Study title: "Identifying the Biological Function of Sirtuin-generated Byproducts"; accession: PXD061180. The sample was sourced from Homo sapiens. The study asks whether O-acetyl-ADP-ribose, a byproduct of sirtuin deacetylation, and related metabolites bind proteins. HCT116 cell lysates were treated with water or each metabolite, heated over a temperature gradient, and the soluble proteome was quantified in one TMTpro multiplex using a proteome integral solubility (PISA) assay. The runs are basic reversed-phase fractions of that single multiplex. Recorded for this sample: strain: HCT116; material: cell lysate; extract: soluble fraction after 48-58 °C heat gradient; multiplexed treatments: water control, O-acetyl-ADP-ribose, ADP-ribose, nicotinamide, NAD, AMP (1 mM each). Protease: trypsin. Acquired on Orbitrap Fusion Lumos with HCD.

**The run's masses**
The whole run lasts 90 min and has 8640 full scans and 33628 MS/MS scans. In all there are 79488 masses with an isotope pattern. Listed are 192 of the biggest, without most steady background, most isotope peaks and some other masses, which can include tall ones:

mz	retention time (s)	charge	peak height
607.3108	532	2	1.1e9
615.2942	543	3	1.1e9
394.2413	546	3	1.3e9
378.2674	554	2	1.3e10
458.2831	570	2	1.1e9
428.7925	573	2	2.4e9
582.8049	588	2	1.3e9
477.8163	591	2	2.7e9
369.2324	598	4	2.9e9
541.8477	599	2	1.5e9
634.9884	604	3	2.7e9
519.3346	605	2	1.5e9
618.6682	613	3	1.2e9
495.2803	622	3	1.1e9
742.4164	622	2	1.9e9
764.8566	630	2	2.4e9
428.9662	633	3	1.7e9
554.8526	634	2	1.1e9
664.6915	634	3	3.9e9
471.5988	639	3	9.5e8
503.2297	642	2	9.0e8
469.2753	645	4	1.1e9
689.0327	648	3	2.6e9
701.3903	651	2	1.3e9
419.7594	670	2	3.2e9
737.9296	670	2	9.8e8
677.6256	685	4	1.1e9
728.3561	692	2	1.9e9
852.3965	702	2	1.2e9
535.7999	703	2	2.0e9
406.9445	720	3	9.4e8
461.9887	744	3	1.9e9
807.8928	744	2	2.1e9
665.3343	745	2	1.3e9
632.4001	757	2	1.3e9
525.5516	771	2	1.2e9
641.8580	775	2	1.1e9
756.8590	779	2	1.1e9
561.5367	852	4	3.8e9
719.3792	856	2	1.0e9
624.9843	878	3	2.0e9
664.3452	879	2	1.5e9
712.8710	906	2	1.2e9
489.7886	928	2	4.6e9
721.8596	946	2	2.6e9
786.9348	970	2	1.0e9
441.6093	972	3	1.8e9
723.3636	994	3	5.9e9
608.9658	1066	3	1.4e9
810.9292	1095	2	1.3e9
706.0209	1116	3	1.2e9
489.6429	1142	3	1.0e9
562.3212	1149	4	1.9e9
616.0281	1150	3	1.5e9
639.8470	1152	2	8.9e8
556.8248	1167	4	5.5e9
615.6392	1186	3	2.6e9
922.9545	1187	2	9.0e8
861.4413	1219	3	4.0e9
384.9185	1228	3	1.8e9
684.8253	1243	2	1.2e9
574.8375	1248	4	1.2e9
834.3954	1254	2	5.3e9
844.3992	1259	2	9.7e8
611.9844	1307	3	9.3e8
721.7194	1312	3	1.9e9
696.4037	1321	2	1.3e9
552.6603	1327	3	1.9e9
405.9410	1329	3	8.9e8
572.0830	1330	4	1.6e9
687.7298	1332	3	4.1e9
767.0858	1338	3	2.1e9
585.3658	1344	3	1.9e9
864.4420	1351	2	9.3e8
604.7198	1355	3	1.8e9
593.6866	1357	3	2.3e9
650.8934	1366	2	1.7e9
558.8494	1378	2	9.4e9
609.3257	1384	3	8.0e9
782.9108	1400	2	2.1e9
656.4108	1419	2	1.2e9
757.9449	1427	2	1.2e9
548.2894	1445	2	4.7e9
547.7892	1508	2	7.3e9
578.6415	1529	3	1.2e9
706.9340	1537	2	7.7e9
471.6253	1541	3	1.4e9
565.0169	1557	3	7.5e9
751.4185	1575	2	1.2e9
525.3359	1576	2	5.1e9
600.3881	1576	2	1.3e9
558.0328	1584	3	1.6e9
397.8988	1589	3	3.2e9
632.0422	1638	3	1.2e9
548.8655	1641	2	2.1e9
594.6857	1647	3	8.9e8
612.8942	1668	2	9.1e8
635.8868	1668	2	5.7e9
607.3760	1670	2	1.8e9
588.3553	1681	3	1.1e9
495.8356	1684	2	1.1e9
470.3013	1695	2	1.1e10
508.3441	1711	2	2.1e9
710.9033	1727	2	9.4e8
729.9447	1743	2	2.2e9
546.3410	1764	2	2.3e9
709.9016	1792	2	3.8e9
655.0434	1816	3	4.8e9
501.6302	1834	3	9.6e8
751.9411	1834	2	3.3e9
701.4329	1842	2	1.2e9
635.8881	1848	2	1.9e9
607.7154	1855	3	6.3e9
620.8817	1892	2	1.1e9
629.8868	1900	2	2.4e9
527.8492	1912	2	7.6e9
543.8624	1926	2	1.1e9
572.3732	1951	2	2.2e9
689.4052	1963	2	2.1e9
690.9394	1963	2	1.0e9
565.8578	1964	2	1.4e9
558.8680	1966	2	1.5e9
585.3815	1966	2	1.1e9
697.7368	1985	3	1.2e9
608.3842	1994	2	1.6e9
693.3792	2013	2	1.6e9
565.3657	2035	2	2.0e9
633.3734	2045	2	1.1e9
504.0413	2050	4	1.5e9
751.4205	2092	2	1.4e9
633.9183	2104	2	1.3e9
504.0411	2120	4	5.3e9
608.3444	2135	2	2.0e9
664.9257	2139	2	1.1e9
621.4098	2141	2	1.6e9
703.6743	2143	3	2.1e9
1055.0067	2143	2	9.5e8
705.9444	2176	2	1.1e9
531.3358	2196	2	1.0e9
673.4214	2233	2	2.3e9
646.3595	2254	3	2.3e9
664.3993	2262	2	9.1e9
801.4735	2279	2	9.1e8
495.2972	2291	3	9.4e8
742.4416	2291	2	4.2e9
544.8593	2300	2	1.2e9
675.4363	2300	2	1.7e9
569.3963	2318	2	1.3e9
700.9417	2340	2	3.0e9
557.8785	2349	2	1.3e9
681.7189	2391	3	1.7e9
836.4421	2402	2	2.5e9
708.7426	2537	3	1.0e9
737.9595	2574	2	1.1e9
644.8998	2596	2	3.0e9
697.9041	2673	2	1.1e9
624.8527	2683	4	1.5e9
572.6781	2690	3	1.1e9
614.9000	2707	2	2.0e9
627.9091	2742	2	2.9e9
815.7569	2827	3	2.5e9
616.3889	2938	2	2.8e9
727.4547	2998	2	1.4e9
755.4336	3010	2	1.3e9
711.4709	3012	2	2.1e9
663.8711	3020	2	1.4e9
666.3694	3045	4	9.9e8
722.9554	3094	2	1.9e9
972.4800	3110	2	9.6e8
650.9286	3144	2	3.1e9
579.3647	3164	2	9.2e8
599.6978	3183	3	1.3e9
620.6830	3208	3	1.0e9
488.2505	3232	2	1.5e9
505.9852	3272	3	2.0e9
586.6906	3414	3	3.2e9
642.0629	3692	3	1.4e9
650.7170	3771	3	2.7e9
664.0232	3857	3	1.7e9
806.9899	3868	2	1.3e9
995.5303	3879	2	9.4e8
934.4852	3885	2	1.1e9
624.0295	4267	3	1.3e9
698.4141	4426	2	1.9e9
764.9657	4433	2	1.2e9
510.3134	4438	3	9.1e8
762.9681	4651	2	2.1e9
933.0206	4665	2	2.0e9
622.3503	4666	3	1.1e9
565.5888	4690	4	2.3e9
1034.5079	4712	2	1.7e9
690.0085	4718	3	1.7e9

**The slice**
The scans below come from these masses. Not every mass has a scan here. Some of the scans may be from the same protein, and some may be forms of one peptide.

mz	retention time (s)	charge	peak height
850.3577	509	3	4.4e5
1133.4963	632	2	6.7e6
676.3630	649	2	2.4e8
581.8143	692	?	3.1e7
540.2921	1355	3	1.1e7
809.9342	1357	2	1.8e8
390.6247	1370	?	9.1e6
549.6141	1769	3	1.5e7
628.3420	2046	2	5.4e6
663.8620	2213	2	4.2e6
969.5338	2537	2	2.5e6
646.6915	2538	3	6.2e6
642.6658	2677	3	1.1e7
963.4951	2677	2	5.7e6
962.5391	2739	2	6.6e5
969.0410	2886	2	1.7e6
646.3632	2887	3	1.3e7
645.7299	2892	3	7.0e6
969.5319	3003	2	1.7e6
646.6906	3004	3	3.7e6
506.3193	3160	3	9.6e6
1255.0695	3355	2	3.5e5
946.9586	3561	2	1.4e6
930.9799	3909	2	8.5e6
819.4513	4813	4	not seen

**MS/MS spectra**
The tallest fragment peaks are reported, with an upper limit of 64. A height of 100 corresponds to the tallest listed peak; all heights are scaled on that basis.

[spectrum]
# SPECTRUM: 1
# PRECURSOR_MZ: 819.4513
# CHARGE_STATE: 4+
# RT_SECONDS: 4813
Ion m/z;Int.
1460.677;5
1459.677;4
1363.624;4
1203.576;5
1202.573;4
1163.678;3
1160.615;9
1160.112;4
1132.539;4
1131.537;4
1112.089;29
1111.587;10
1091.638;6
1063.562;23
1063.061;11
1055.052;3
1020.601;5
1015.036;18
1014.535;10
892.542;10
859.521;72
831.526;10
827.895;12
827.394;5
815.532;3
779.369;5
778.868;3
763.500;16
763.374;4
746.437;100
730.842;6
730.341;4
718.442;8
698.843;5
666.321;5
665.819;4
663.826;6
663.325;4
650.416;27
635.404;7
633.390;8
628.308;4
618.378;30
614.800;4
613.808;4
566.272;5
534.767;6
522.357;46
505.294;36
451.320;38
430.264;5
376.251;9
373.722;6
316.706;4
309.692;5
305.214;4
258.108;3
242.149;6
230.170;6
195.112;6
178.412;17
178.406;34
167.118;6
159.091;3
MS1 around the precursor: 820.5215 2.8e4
Interpretation: [TMTpro]-AELQLPPPPPPGHYGAWAAQELQAK[TMTpro]
How sure: confident, 99%
Peak labels:
746.44 → b4
859.52 → b5
522.36 → y2
451.32 → y1
505.29 → b2
618.38 → b3
650.42 → y3
1063.56 → y17++ isotope
1015.04 → y16++ isotope
763.50 → y4
1063.06 → y17++
1111.59 → y18++
892.54 → y5
831.53 → a5
1014.54 → y16++
1160.62 → y19++ isotope
376.25 → b1
633.39 → y3-NH3
718.44 → a4
167.12 → int. PP-CO
1091.64 → y7
242.15 → int. LQ
195.11 → int. PP
1020.60 → y6
305.21 → cleaved tag
1160.11 → y19++
159.09 → W immonium
258.11 → int. QE

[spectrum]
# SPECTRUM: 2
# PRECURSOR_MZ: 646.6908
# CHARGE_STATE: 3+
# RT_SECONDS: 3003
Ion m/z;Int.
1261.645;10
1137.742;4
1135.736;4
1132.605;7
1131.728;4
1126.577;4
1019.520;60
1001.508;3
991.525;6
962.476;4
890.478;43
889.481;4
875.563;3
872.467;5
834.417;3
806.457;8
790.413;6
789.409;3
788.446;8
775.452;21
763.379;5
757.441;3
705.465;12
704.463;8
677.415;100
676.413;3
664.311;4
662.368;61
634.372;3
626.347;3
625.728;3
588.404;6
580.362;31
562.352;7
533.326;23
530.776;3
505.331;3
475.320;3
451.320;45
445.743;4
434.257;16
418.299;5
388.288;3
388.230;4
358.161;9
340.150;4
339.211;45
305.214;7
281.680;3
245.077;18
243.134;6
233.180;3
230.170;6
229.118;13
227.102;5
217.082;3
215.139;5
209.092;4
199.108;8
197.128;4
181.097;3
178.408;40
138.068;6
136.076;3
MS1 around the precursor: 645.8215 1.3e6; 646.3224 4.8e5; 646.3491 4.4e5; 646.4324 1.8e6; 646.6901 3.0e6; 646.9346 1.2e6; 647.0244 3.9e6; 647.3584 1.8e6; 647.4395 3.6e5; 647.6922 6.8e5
Interpretation: [TMTpro]-EVELN[Deamidated]ELEPEK[TMTpro]
How sure: confident, 99%
Peak labels:
677.42 → y3
662.37 → b3
1019.52 → b6
451.32 → y1
339.21 → y3++
890.48 → b5
580.36 → y2
533.33 → b2
775.45 → b4
245.08 → int. N[Deamidated]E
434.26 → b1
229.12 → int. VE
1261.65 → b8
358.16 → int. ELN[Deamidated]
199.11 → int. EP-CO
788.45 → y4-H2O
806.46 → y4
562.35 → y2-H2O
1132.61 → b7
305.21 → cleaved tag
243.13 → int. EL
991.53 → a6
215.14 → int. EL-CO
227.10 → int. EP
872.47 → b5-H2O
209.09 → int. EP-H2O
340.15 → int. ELN[Deamidated]-H2O
281.68 → y2-H2O++
1001.51 → b6-H2O
634.37 → a3
505.33 → a2
217.08 → int. N[Deamidated]E-CO
757.44 → b4-H2O

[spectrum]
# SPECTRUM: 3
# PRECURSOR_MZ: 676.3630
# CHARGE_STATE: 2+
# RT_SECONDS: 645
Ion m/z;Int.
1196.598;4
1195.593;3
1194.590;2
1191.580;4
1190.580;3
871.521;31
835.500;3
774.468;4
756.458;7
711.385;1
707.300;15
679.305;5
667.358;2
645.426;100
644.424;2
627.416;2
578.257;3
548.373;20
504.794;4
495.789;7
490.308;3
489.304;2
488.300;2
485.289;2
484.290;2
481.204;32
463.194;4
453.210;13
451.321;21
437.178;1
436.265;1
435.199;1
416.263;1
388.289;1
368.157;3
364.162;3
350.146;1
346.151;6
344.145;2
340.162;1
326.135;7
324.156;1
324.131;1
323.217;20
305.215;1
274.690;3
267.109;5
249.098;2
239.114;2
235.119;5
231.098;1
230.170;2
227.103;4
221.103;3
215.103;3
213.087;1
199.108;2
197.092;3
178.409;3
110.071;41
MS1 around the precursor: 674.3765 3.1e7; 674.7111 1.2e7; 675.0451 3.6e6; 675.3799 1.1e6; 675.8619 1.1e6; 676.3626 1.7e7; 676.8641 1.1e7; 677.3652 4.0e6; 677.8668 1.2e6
Interpretation: [Acetyl]-ATEHPEPPK[TMTpro]
How sure: confident, 99%
Peak labels:
645.43 → y3
110.07 → H immonium
481.20 → b4
871.52 → y5
451.32 → y1
548.37 → y2
707.30 → b6
453.21 → a4
326.14 → b3-H2O
756.46 → y4-H2O
495.79 → y6-H2O++
346.15 → int. EHP-H2O
679.31 → a6
267.11 → int. EH
235.12 → int. HP
463.19 → b4-H2O
774.47 → y4
504.79 → y6++
227.10 → int. PE
197.09 → b2-H2O
364.16 → int. EHP
368.16 → int. TEH
578.26 → b5
215.10 → b2
627.42 → y3-H2O
344.15 → b3
249.10 → int. EH-H2O
667.36 → precursor-H2O++
199.11 → int. PE-CO
239.11 → int. EH-CO
213.09 → int. TE-H2O
231.10 → int. TE
324.16 → int. PEP
436.27 → y5++
305.22 → cleaved tag
350.15 → int. TEH-H2O

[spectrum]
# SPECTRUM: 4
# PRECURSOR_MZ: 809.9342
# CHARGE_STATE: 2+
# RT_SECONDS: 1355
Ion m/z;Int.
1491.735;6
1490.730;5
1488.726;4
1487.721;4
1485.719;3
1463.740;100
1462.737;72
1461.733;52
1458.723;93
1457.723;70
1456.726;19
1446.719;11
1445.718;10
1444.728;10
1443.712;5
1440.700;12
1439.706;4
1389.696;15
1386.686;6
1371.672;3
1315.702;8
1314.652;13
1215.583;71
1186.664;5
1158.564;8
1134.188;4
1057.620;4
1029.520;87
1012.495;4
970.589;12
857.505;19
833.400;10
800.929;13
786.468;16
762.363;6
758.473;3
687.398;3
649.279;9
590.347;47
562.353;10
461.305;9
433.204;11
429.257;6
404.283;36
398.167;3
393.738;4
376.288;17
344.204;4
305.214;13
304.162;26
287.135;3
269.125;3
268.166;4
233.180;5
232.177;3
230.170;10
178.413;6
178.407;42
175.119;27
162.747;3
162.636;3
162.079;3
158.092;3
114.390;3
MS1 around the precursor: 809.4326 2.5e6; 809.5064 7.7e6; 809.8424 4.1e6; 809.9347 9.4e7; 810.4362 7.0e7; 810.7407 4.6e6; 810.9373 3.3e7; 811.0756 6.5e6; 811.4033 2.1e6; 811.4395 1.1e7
Interpretation: [TMTpro]-VGEPVALSEEER
How sure: confident, 99%
Peak labels:
1029.52 → y9
1215.58 → y11
590.35 → b3
404.28 → b1
175.12 → y1
304.16 → y2
857.51 → b6
376.29 → a1
786.47 → b5
305.21 → cleaved tag
800.93 → precursor-H2O++
970.59 → b7
433.20 → y3
562.35 → a3
833.40 → y7
461.31 → b2
649.28 → y5
1315.70 → b10
1158.56 → y10
762.36 → y6
1186.66 → b9
1057.62 → b8
1012.50 → y9-NH3
268.17 → int. PVA
687.40 → b4
758.47 → a5
158.09 → y1-NH3
287.14 → y2-NH3

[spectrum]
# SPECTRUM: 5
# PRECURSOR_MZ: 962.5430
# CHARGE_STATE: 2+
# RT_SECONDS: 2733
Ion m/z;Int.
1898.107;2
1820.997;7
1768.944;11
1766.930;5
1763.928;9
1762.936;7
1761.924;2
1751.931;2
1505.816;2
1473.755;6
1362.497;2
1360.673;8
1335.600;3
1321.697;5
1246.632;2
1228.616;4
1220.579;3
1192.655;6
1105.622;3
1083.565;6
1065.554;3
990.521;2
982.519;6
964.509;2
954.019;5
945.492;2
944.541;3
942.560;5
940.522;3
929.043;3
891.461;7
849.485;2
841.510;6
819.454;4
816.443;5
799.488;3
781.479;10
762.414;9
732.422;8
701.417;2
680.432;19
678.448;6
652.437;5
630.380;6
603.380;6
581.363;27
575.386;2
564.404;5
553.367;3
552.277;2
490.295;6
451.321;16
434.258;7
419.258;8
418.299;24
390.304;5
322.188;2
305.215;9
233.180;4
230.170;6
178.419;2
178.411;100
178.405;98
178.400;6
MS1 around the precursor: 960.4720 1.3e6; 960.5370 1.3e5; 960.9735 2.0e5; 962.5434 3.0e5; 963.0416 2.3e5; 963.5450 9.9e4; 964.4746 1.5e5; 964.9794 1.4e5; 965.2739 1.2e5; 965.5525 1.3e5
Interpretation: [TMTpro]-NALESYTYNIK[TMTpro]
How sure: probable, 90%
Peak labels:
451.32 → y1
305.22 → cleaved tag
419.26 → b1
732.42 → b4
1360.67 → b9
1473.76 → b10
678.45 → y3
982.52 → b6
490.30 → b2
603.38 → b3
1083.57 → b7
1192.66 → y7
841.51 → y4
564.40 → y2
954.02 → precursor-NH3++
942.56 → y5
1321.70 → y8
1228.62 → b8-H2O
819.45 → b5
1105.62 → y6
1065.55 → b7-H2O
1246.63 → b8
964.51 → b6-H2O
575.39 → a3
1505.82 → y10

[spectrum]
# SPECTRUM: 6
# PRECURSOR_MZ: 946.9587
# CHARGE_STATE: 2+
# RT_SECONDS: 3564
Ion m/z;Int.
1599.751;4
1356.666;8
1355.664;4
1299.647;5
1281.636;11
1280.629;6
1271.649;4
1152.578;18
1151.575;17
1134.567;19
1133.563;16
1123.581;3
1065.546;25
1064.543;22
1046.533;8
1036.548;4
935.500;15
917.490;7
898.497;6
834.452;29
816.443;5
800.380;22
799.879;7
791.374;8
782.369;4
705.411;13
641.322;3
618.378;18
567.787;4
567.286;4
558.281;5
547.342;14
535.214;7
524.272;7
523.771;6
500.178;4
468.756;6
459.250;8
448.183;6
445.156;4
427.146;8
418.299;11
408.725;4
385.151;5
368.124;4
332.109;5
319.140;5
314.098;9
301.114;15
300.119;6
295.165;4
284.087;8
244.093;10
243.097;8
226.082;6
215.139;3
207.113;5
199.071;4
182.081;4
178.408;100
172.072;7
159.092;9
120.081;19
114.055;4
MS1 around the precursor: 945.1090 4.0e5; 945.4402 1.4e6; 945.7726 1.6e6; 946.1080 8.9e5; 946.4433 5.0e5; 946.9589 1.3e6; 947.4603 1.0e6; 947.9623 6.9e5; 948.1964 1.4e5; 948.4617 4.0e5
Interpretation: [TMTpro]-LEASETESFGNEIY
How sure: confident, 99%
Peak labels:
834.45 → b5
1065.55 → b7 isotope
1064.54 → b7
1134.57 → b8-H2O isotope
120.08 → F immonium
1152.58 → b8 isotope
618.38 → b3
1151.58 → b8
1133.56 → b8-H2O
301.11 → int. GNE
935.50 → b6
547.34 → b2
705.41 → b4
418.30 → b1
1046.53 → b7-H2O
917.49 → b6-H2O
1280.63 → b9-H2O
448.18 → int. FGNE
319.14 → int. FGN
816.44 → b5-H2O
1355.66 → b10
295.17 → y2
1036.55 → a7
182.08 → y1
1123.58 → a8

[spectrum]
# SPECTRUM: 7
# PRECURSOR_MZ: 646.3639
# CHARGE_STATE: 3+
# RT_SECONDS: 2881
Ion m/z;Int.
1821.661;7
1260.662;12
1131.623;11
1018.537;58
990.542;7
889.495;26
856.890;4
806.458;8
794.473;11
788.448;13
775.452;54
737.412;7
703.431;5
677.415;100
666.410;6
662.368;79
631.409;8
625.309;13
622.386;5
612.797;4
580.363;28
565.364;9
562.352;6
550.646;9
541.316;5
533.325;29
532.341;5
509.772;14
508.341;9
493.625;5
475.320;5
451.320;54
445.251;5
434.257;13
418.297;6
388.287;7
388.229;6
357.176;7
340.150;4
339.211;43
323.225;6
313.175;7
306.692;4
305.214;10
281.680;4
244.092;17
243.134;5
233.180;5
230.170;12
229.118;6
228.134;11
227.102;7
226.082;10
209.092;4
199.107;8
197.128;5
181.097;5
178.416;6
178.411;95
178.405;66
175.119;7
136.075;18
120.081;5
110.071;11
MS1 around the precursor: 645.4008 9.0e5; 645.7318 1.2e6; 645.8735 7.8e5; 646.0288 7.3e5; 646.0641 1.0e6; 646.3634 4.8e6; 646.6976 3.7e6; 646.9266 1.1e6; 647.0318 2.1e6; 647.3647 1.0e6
Relative to scan 2, this peptide measures about 0.98 Da lighter. The peaks in common include that scan's b2, b3, b4, y1, y2, y3, y3++ and y4. Shifted by that mass: that scan's b5 to 889.50, b6 to 1018.54, b7 to 1131.62, b8 to 1260.66.
Interpretation: [TMTpro]-EVELNELEPEK[TMTpro]
How sure: confident, 99%
Peak labels:
677.42 → y3
662.37 → b3
1018.54 → b6
775.45 → b4
451.32 → y1
339.21 → y3++
533.33 → b2
580.36 → y2
889.50 → b5
244.09 → int. NE
788.45 → y4-H2O
434.26 → b1
1260.66 → b8
1131.62 → b7
228.13 → int. LN
226.08 → int. NE-H2O
305.21 → cleaved tag
199.11 → int. EP-CO
806.46 → y4
227.10 → int. EP
357.18 → int. ELN
990.54 → a6
562.35 → y2-H2O
229.12 → int. VE
243.13 → int. EL
281.68 → y2-H2O++
209.09 → int. EP-H2O

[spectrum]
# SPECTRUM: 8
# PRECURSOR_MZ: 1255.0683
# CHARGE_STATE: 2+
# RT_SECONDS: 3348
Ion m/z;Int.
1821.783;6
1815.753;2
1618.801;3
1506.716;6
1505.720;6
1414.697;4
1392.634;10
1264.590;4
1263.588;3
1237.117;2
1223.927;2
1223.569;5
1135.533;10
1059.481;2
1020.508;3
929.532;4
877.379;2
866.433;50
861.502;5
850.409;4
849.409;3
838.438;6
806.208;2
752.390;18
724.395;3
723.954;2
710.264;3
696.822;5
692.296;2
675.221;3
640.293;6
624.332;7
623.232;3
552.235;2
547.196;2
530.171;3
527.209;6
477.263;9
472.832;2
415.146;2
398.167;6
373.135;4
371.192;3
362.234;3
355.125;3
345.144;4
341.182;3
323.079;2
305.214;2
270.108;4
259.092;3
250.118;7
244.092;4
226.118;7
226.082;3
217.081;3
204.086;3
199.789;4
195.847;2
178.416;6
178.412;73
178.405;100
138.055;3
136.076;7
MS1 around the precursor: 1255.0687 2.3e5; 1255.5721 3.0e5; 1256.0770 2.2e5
Interpretation: [TMTpro]-GDFQNPGDQELLSSEENYY
How sure: confident, 99%
Peak labels:
866.43 → b5
752.39 → b4
1135.53 → b8
1392.63 → b10
477.26 → b2
136.08 → Y immonium
624.33 → b3
398.17 → int. PGDQ
1506.72 → b11 isotope
527.21 → int. PGDQE
1505.72 → b11
838.44 → a5
640.29 → int. PGDQEL
270.11 → int. PGD
1264.59 → b9 isotope
373.14 → int. DQE
345.14 → y2
1020.51 → b7
1618.80 → b12
849.41 → b5-NH3
362.23 → b1
1263.59 → b9
355.13 → int. DQE-H2O
371.19 → int. QEL
724.40 → a4
305.21 → cleaved tag

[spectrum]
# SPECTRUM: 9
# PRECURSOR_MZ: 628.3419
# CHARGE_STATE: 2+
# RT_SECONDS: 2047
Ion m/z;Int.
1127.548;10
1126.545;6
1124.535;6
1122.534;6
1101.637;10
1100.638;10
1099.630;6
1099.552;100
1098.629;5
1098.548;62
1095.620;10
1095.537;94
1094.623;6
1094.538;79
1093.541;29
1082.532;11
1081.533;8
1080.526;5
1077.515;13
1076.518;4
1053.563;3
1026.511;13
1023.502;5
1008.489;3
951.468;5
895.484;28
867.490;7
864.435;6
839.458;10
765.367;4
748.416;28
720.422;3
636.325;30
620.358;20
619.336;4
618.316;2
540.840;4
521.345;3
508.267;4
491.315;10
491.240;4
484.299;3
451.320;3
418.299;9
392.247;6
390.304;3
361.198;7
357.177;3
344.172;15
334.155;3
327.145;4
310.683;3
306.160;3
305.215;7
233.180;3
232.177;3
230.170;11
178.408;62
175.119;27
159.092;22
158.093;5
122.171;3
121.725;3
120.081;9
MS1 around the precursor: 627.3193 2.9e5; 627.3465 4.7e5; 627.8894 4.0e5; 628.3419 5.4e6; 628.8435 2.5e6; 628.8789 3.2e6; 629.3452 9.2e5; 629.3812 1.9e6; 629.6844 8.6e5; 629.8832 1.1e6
Interpretation: [TMTpro]-SVEQFWR
How sure: confident, 99%
Peak labels:
636.33 → y4
895.48 → b5
748.42 → b4
175.12 → y1
159.09 → W immonium
620.36 → b3
344.17 → y2-NH3
491.32 → b2
120.08 → F immonium
361.20 → y2
305.22 → cleaved tag
867.49 → a5
392.25 → b1
864.44 → y6
158.09 → y1-NH3
619.34 → precursor-H2O++
491.24 → y3-NH3
765.37 → y5
508.27 → y3
720.42 → a4
357.18 → int. VEQ
618.32 → y4-H2O

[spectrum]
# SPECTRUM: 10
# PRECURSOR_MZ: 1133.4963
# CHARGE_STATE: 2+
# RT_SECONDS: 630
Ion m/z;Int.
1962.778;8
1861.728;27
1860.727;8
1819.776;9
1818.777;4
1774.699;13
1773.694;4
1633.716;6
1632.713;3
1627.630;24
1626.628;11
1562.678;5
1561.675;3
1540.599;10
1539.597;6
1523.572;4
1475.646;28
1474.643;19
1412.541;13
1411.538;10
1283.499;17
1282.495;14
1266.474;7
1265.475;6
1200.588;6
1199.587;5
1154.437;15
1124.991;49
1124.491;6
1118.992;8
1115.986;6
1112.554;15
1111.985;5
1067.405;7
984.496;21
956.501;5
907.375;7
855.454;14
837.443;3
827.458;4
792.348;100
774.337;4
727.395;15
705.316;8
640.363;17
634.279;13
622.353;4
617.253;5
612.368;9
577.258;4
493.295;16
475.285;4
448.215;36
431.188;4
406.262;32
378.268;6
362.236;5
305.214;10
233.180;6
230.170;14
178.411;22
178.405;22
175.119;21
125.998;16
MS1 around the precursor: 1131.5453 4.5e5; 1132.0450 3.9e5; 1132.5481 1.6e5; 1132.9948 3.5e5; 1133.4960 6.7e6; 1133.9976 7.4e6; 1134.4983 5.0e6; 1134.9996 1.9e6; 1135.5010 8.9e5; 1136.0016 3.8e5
Interpretation: [TMTpro]-TSFSQEQSC[Carbamidomethyl]DSAGEGSER
How sure: confident, 99%
Peak labels:
792.35 → y8
1124.99 → precursor-NH3++
448.22 → y4
406.26 → b1
1475.65 → b10 isotope
175.12 → y1
984.50 → b6
1474.64 → b10
1283.50 → y12 isotope
640.36 → b3
493.30 → b2
1154.44 → y11
1112.55 → b7
727.40 → b4
855.45 → b5
1282.50 → y12
1412.54 → y13 isotope
634.28 → y6
1626.63 → y15
1411.54 → y13
1540.60 → y14 isotope
305.21 → cleaved tag
612.37 → a3
1860.73 → y17
705.32 → y7
1067.41 → y10
907.38 → y9
1266.47 → y12-NH3 isotope
378.27 → a1
1539.60 → y14
1633.72 → b12 isotope
1200.59 → b8 isotope
1124.49 → precursor-H2O++
1265.48 → y12-NH3
1562.68 → b11 isotope
617.25 → y6-NH3
956.50 → a6
1199.59 → b8
774.34 → y8-H2O
577.26 → y5
1773.69 → y16
622.35 → b3-H2O
431.19 → y4-NH3
475.29 → b2-H2O
827.46 → a5
1818.78 → b14
837.44 → b5-H2O
1561.68 → b11
1632.71 → b12

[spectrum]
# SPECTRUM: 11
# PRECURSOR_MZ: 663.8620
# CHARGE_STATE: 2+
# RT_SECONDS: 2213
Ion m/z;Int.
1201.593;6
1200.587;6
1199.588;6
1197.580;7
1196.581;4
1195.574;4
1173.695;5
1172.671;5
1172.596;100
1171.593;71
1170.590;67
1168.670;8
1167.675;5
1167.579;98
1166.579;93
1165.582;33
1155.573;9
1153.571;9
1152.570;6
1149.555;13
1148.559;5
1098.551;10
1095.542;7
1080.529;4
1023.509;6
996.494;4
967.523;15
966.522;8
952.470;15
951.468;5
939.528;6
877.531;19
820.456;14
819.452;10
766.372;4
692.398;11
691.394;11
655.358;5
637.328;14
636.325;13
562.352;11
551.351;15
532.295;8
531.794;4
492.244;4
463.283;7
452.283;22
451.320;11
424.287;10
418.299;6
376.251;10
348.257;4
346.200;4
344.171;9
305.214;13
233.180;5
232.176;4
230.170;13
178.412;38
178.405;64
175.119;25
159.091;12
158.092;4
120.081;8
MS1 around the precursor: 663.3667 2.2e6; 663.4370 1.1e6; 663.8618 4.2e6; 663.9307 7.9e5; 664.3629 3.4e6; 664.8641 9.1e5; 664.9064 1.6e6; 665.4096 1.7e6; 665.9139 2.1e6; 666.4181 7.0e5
Relative to scan 9, the neutral mass is about 71.04 Da heavier. Shared peaks include that scan's y1 and y4. Moved by the same mass: scan 9's b1 to 463.28 (b2 here), b2 to 562.35 (b3 here), b3 to 691.39 (b4 here), b4 to 819.45 (b5 here), b5 to 966.52 (b6 here).
Interpretation: [TMTpro]-ASVEQFWR
How sure: probable, 90%
Peak labels:
175.12 → y1
305.21 → cleaved tag
636.33 → y4
159.09 → W immonium
691.39 → b4
562.35 → b3
819.45 → b5
376.25 → b1
344.17 → y2-NH3
966.52 → b6
120.08 → F immonium
463.28 → b2
951.47 → y7
158.09 → y1-NH3
348.26 → a1

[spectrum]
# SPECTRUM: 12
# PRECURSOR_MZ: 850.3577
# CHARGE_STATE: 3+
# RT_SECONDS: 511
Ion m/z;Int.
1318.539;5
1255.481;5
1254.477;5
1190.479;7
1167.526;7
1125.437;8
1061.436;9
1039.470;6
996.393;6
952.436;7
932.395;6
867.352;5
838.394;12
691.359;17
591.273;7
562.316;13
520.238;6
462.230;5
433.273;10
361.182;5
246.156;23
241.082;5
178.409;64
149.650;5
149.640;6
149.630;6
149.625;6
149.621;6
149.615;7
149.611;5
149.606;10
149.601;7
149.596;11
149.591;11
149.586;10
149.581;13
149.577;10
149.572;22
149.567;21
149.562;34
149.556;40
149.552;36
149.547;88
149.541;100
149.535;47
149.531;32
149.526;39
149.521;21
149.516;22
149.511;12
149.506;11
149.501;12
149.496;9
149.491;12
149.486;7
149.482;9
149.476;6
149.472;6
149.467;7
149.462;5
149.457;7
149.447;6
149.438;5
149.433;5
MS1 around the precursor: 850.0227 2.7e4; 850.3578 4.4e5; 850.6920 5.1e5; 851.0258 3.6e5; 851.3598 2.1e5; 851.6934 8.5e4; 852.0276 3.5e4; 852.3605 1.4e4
Interpretation: [TMTpro]-QEEM[Oxidation]NSQQEEEEM[Oxidation]ETDAR
How sure: probable, 90%
Peak labels:
246.16 → y2
691.36 → b3
562.32 → b2
838.39 → b4
433.27 → b1
1061.44 → y9-CH4SO
1125.44 → y9
952.44 → b5
591.27 → y5
1190.48 → y10-CH4SO
1167.53 → b7
996.39 → y8
1039.47 → b6
932.40 → y8-CH4SO
867.35 → y7
1255.48 → y10 isotope
1318.54 → y11-CH4SO
1254.48 → y10
361.18 → y3
462.23 → y4

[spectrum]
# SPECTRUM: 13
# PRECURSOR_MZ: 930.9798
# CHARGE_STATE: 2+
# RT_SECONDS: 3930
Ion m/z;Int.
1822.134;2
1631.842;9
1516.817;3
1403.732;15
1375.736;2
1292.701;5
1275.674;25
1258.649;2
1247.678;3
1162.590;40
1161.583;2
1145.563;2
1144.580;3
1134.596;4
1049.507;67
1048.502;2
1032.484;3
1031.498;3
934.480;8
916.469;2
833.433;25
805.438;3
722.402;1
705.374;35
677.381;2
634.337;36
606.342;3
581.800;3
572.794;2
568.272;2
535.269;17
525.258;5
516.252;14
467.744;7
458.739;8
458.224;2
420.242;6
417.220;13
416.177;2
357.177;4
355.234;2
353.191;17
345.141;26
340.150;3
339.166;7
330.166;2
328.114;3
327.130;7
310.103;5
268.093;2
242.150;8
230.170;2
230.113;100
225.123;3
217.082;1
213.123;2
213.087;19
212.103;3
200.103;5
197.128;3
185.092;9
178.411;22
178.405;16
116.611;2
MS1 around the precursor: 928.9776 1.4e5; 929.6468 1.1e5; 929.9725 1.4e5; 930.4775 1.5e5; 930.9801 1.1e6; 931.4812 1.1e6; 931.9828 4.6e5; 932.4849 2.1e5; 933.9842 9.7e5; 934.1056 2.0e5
Interpretation: [TMTpro]-DDVAQTDLLQIDPN
How sure: confident, 99%
Peak labels:
230.11 → y2
1049.51 → b7
1162.59 → b8
634.34 → b3
705.37 → b4
345.14 → y3
1275.67 → b9
833.43 → b5
213.09 → y2-NH3
535.27 → b2
1403.73 → b10
1631.84 → b12
242.15 → int. LQ
934.48 → b6
327.13 → y3-H2O
420.24 → b1
200.10 → int. AQ
357.18 → int. QID
1134.60 → a8
1247.68 → a9
1031.50 → b7-H2O
805.44 → a5
1516.82 → b11
1032.48 → b7-NH3
328.11 → y3-NH3
606.34 → a3
1144.58 → b8-H2O
212.10 → y2-H2O
416.18 → int. AQTD
330.17 → int. TDL
1375.74 → a10
916.47 → b6-H2O
677.38 → a4
568.27 → y5-H2O
458.22 → y4
1258.65 → b9-NH3
355.23 → int. LLQ
1145.56 → b8-NH3
217.08 → int. TD

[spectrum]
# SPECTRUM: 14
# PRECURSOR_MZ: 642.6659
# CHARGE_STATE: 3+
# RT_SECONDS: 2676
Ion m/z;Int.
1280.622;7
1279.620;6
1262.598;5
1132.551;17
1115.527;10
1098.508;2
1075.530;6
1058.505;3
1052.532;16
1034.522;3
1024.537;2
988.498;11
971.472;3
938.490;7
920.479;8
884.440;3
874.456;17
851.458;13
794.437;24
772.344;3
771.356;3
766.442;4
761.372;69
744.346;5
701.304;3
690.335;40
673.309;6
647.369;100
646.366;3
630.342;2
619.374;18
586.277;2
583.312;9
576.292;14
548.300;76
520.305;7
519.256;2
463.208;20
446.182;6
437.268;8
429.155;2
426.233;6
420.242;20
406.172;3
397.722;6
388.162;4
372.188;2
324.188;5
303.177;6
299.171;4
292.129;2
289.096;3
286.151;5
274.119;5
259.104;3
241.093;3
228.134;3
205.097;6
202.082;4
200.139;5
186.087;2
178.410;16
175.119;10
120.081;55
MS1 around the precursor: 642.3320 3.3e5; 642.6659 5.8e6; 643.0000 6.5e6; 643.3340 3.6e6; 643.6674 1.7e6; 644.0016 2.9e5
Interpretation: [TMTpro]-DQVFGSNLANLC[Carbamidomethyl]QR
How sure: confident, 99%
Peak labels:
647.37 → b3
548.30 → b2
761.37 → y6
120.08 → F immonium
690.34 → y5
794.44 → b4
420.24 → b1
463.21 → y3
619.37 → a3
1132.55 → y10
874.46 → y7
1052.53 → b7
576.29 → y4
851.46 → b5
988.50 → y8
175.12 → y1
1115.53 → y10-NH3
920.48 → b6-H2O
938.49 → b6
520.31 → a2
1280.62 → y11 isotope
303.18 → y2
1279.62 → y11
446.18 → y3-NH3
1075.53 → y9
673.31 → y5-NH3
205.10 → int. FG
200.14 → int. QV-CO
744.35 → y6-NH3
274.12 → int. FGS-H2O
286.15 → y2-NH3
1262.60 → y11-NH3
202.08 → int. SN
388.16 → int. NLC[Carbamidomethyl]
766.44 → a4
299.17 → int. NLA
406.17 → int. FGSN
228.13 → int. QV
1034.52 → b7-H2O
259.10 → int. GSN
241.09 → int. GSN-H2O
289.10 → int. C[Carbamidomethyl]Q
1058.51 → y9-NH3
971.47 → y8-NH3
292.13 → int. FGS
630.34 → b3-NH3
186.09 → int. AN
372.19 → int. GSNL
1024.54 → a7

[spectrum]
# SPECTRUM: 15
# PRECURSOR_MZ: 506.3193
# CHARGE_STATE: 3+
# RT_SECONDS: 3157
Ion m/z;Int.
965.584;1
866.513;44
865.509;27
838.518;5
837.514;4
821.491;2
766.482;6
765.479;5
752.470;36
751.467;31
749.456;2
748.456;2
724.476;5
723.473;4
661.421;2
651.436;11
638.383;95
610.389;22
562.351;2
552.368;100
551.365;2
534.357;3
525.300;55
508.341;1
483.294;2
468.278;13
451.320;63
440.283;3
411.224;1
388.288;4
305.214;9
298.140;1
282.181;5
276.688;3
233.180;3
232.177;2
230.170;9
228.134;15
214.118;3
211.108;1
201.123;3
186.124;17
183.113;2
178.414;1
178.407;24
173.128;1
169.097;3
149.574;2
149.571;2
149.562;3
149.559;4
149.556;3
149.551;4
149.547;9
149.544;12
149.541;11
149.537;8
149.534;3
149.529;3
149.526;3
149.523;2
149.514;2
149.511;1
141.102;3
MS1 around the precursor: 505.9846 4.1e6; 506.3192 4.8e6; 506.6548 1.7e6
Interpretation: [TMTpro]-YGLLNVTK[TMTpro] at M+1
How sure: confident, 99%
Peak labels:
552.37 → y2
638.38 → b3
451.32 → y1
525.30 → b2
866.51 → b5 isotope
752.47 → b4 isotope
751.47 → b4
865.51 → b5
610.39 → a3
186.12 → int. NV-CO
228.13 → int. LN
468.28 → b1
651.44 → y3
305.21 → cleaved tag
766.48 → y4 isotope
724.48 → a4 isotope
838.52 → a5 isotope
765.48 → y4
723.47 → a4
837.51 → a5
440.28 → a1
276.69 → y2++
214.12 → int. NV
534.36 → y2-H2O
201.12 → int. VT
183.11 → int. VT-H2O
749.46 → y4-NH3 isotope
748.46 → y4-NH3
173.13 → int. VT-CO

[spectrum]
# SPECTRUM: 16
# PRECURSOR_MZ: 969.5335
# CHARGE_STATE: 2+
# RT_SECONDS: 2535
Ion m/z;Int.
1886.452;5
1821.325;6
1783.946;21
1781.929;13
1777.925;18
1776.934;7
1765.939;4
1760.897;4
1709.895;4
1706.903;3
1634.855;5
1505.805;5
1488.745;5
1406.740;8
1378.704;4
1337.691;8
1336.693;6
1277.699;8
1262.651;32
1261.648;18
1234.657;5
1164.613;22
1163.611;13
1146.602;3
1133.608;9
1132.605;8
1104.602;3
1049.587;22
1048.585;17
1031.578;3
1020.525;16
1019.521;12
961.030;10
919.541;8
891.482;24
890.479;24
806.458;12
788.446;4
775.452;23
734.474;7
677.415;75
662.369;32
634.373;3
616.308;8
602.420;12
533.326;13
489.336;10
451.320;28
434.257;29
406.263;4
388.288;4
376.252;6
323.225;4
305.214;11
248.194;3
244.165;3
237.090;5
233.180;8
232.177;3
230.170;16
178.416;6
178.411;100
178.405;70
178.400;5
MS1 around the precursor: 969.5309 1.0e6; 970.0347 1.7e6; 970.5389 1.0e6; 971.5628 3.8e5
Same neutral mass as scan 2, in a different charge state, but 8 min earlier. The peaks in common include scan 2's b4, b5, b6, b7, b8, y1, y3 and y4.
Interpretation: [TMTpro]-EVELN[Deamidated]ELEPEK[TMTpro]
How sure: confident, 99%
Peak labels:
677.42 → y3
662.37 → b3
434.26 → b1
451.32 → y1
891.48 → b5 isotope
890.48 → b5
775.45 → b4
1261.65 → b8
1048.59 → y6
1020.53 → b6 isotope
533.33 → b2
1163.61 → y7
1019.52 → b6
806.46 → y4
305.21 → cleaved tag
1133.61 → b7 isotope
919.54 → y5
1132.61 → b7
788.45 → y4-H2O
406.26 → a1
634.37 → a3

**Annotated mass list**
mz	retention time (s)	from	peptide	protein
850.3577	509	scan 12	[TMTpro]-QEEM[Oxidation]NSQQEEEEM[Oxidation]ETDAR	SF3B2
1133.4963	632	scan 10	[TMTpro]-TSFSQEQSC[Carbamidomethyl]DSAGEGSER	ARHGAP12
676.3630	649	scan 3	[Acetyl]-ATEHPEPPK[TMTpro]	SF3B2
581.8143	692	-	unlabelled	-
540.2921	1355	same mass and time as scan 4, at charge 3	[TMTpro]-VGEPVALSEEER	SF3B2
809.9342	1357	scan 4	[TMTpro]-VGEPVALSEEER	SF3B2
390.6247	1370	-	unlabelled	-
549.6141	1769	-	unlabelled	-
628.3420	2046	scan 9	[TMTpro]-SVEQFWR	EIF4E2
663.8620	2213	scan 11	[TMTpro]-ASVEQFWR	EIF4E2
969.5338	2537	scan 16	[TMTpro]-EVELN[Deamidated]ELEPEK[TMTpro]	SLC3A2
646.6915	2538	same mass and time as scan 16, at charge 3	[TMTpro]-EVELN[Deamidated]ELEPEK[TMTpro]	SLC3A2
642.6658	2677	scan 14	[TMTpro]-DQVFGSNLANLC[Carbamidomethyl]QR	ARHGAP12
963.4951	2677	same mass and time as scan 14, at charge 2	[TMTpro]-DQVFGSNLANLC[Carbamidomethyl]QR	ARHGAP12
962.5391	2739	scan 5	[TMTpro]-NALESYTYNIK[TMTpro]	HSPA2
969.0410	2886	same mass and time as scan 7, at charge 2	[TMTpro]-EVELNELEPEK[TMTpro]	SLC3A2
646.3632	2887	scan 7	[TMTpro]-EVELNELEPEK[TMTpro]	SLC3A2
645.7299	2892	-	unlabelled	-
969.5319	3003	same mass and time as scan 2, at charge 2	[TMTpro]-EVELN[Deamidated]ELEPEK[TMTpro]	SLC3A2
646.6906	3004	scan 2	[TMTpro]-EVELN[Deamidated]ELEPEK[TMTpro]	SLC3A2
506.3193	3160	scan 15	[TMTpro]-YGLLNVTK[TMTpro] at M+1	ARHGAP12
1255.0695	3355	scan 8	[TMTpro]-GDFQNPGDQELLSSEENYY	ARHGAP12
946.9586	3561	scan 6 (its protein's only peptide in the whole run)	[TMTpro]-LEASETESFGNEIY	RNMT (rests on one peptide)
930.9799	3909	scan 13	[TMTpro]-DDVAQTDLLQIDPN	SLC3A2
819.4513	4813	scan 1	[TMTpro]-AELQLPPPPPPGHYGAWAAQELQAK[TMTpro]	SF3B2

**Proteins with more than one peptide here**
- Scans 1, 3, 4 and 12: 4 peptides of Splicing factor 3B subunit 2 (SF3B2, Q13435). These scans cover residues 2-35, 135-146 and 284-301 of its 895 residues.
- Scans 2, 7, 13 and 16: 2 peptides of Amino acid transporter heavy chain SLC3A2 (SLC3A2, P08195). These scans cover residues 112-122 and 270-283 of its 630 residues.
- Scans 8, 10, 14 and 15: 4 peptides of Rho GTPase-activating protein 12 (ARHGAP12, Q8IWW6). These scans cover residues 191-208, 307-325, 467-474 and 651-664 of its 846 residues.
- Scans 9 and 11: 2 peptides of Eukaryotic translation initiation factor 4E type 2 (EIF4E2, O60573). These scans cover residues 89-96 of its 245 residues.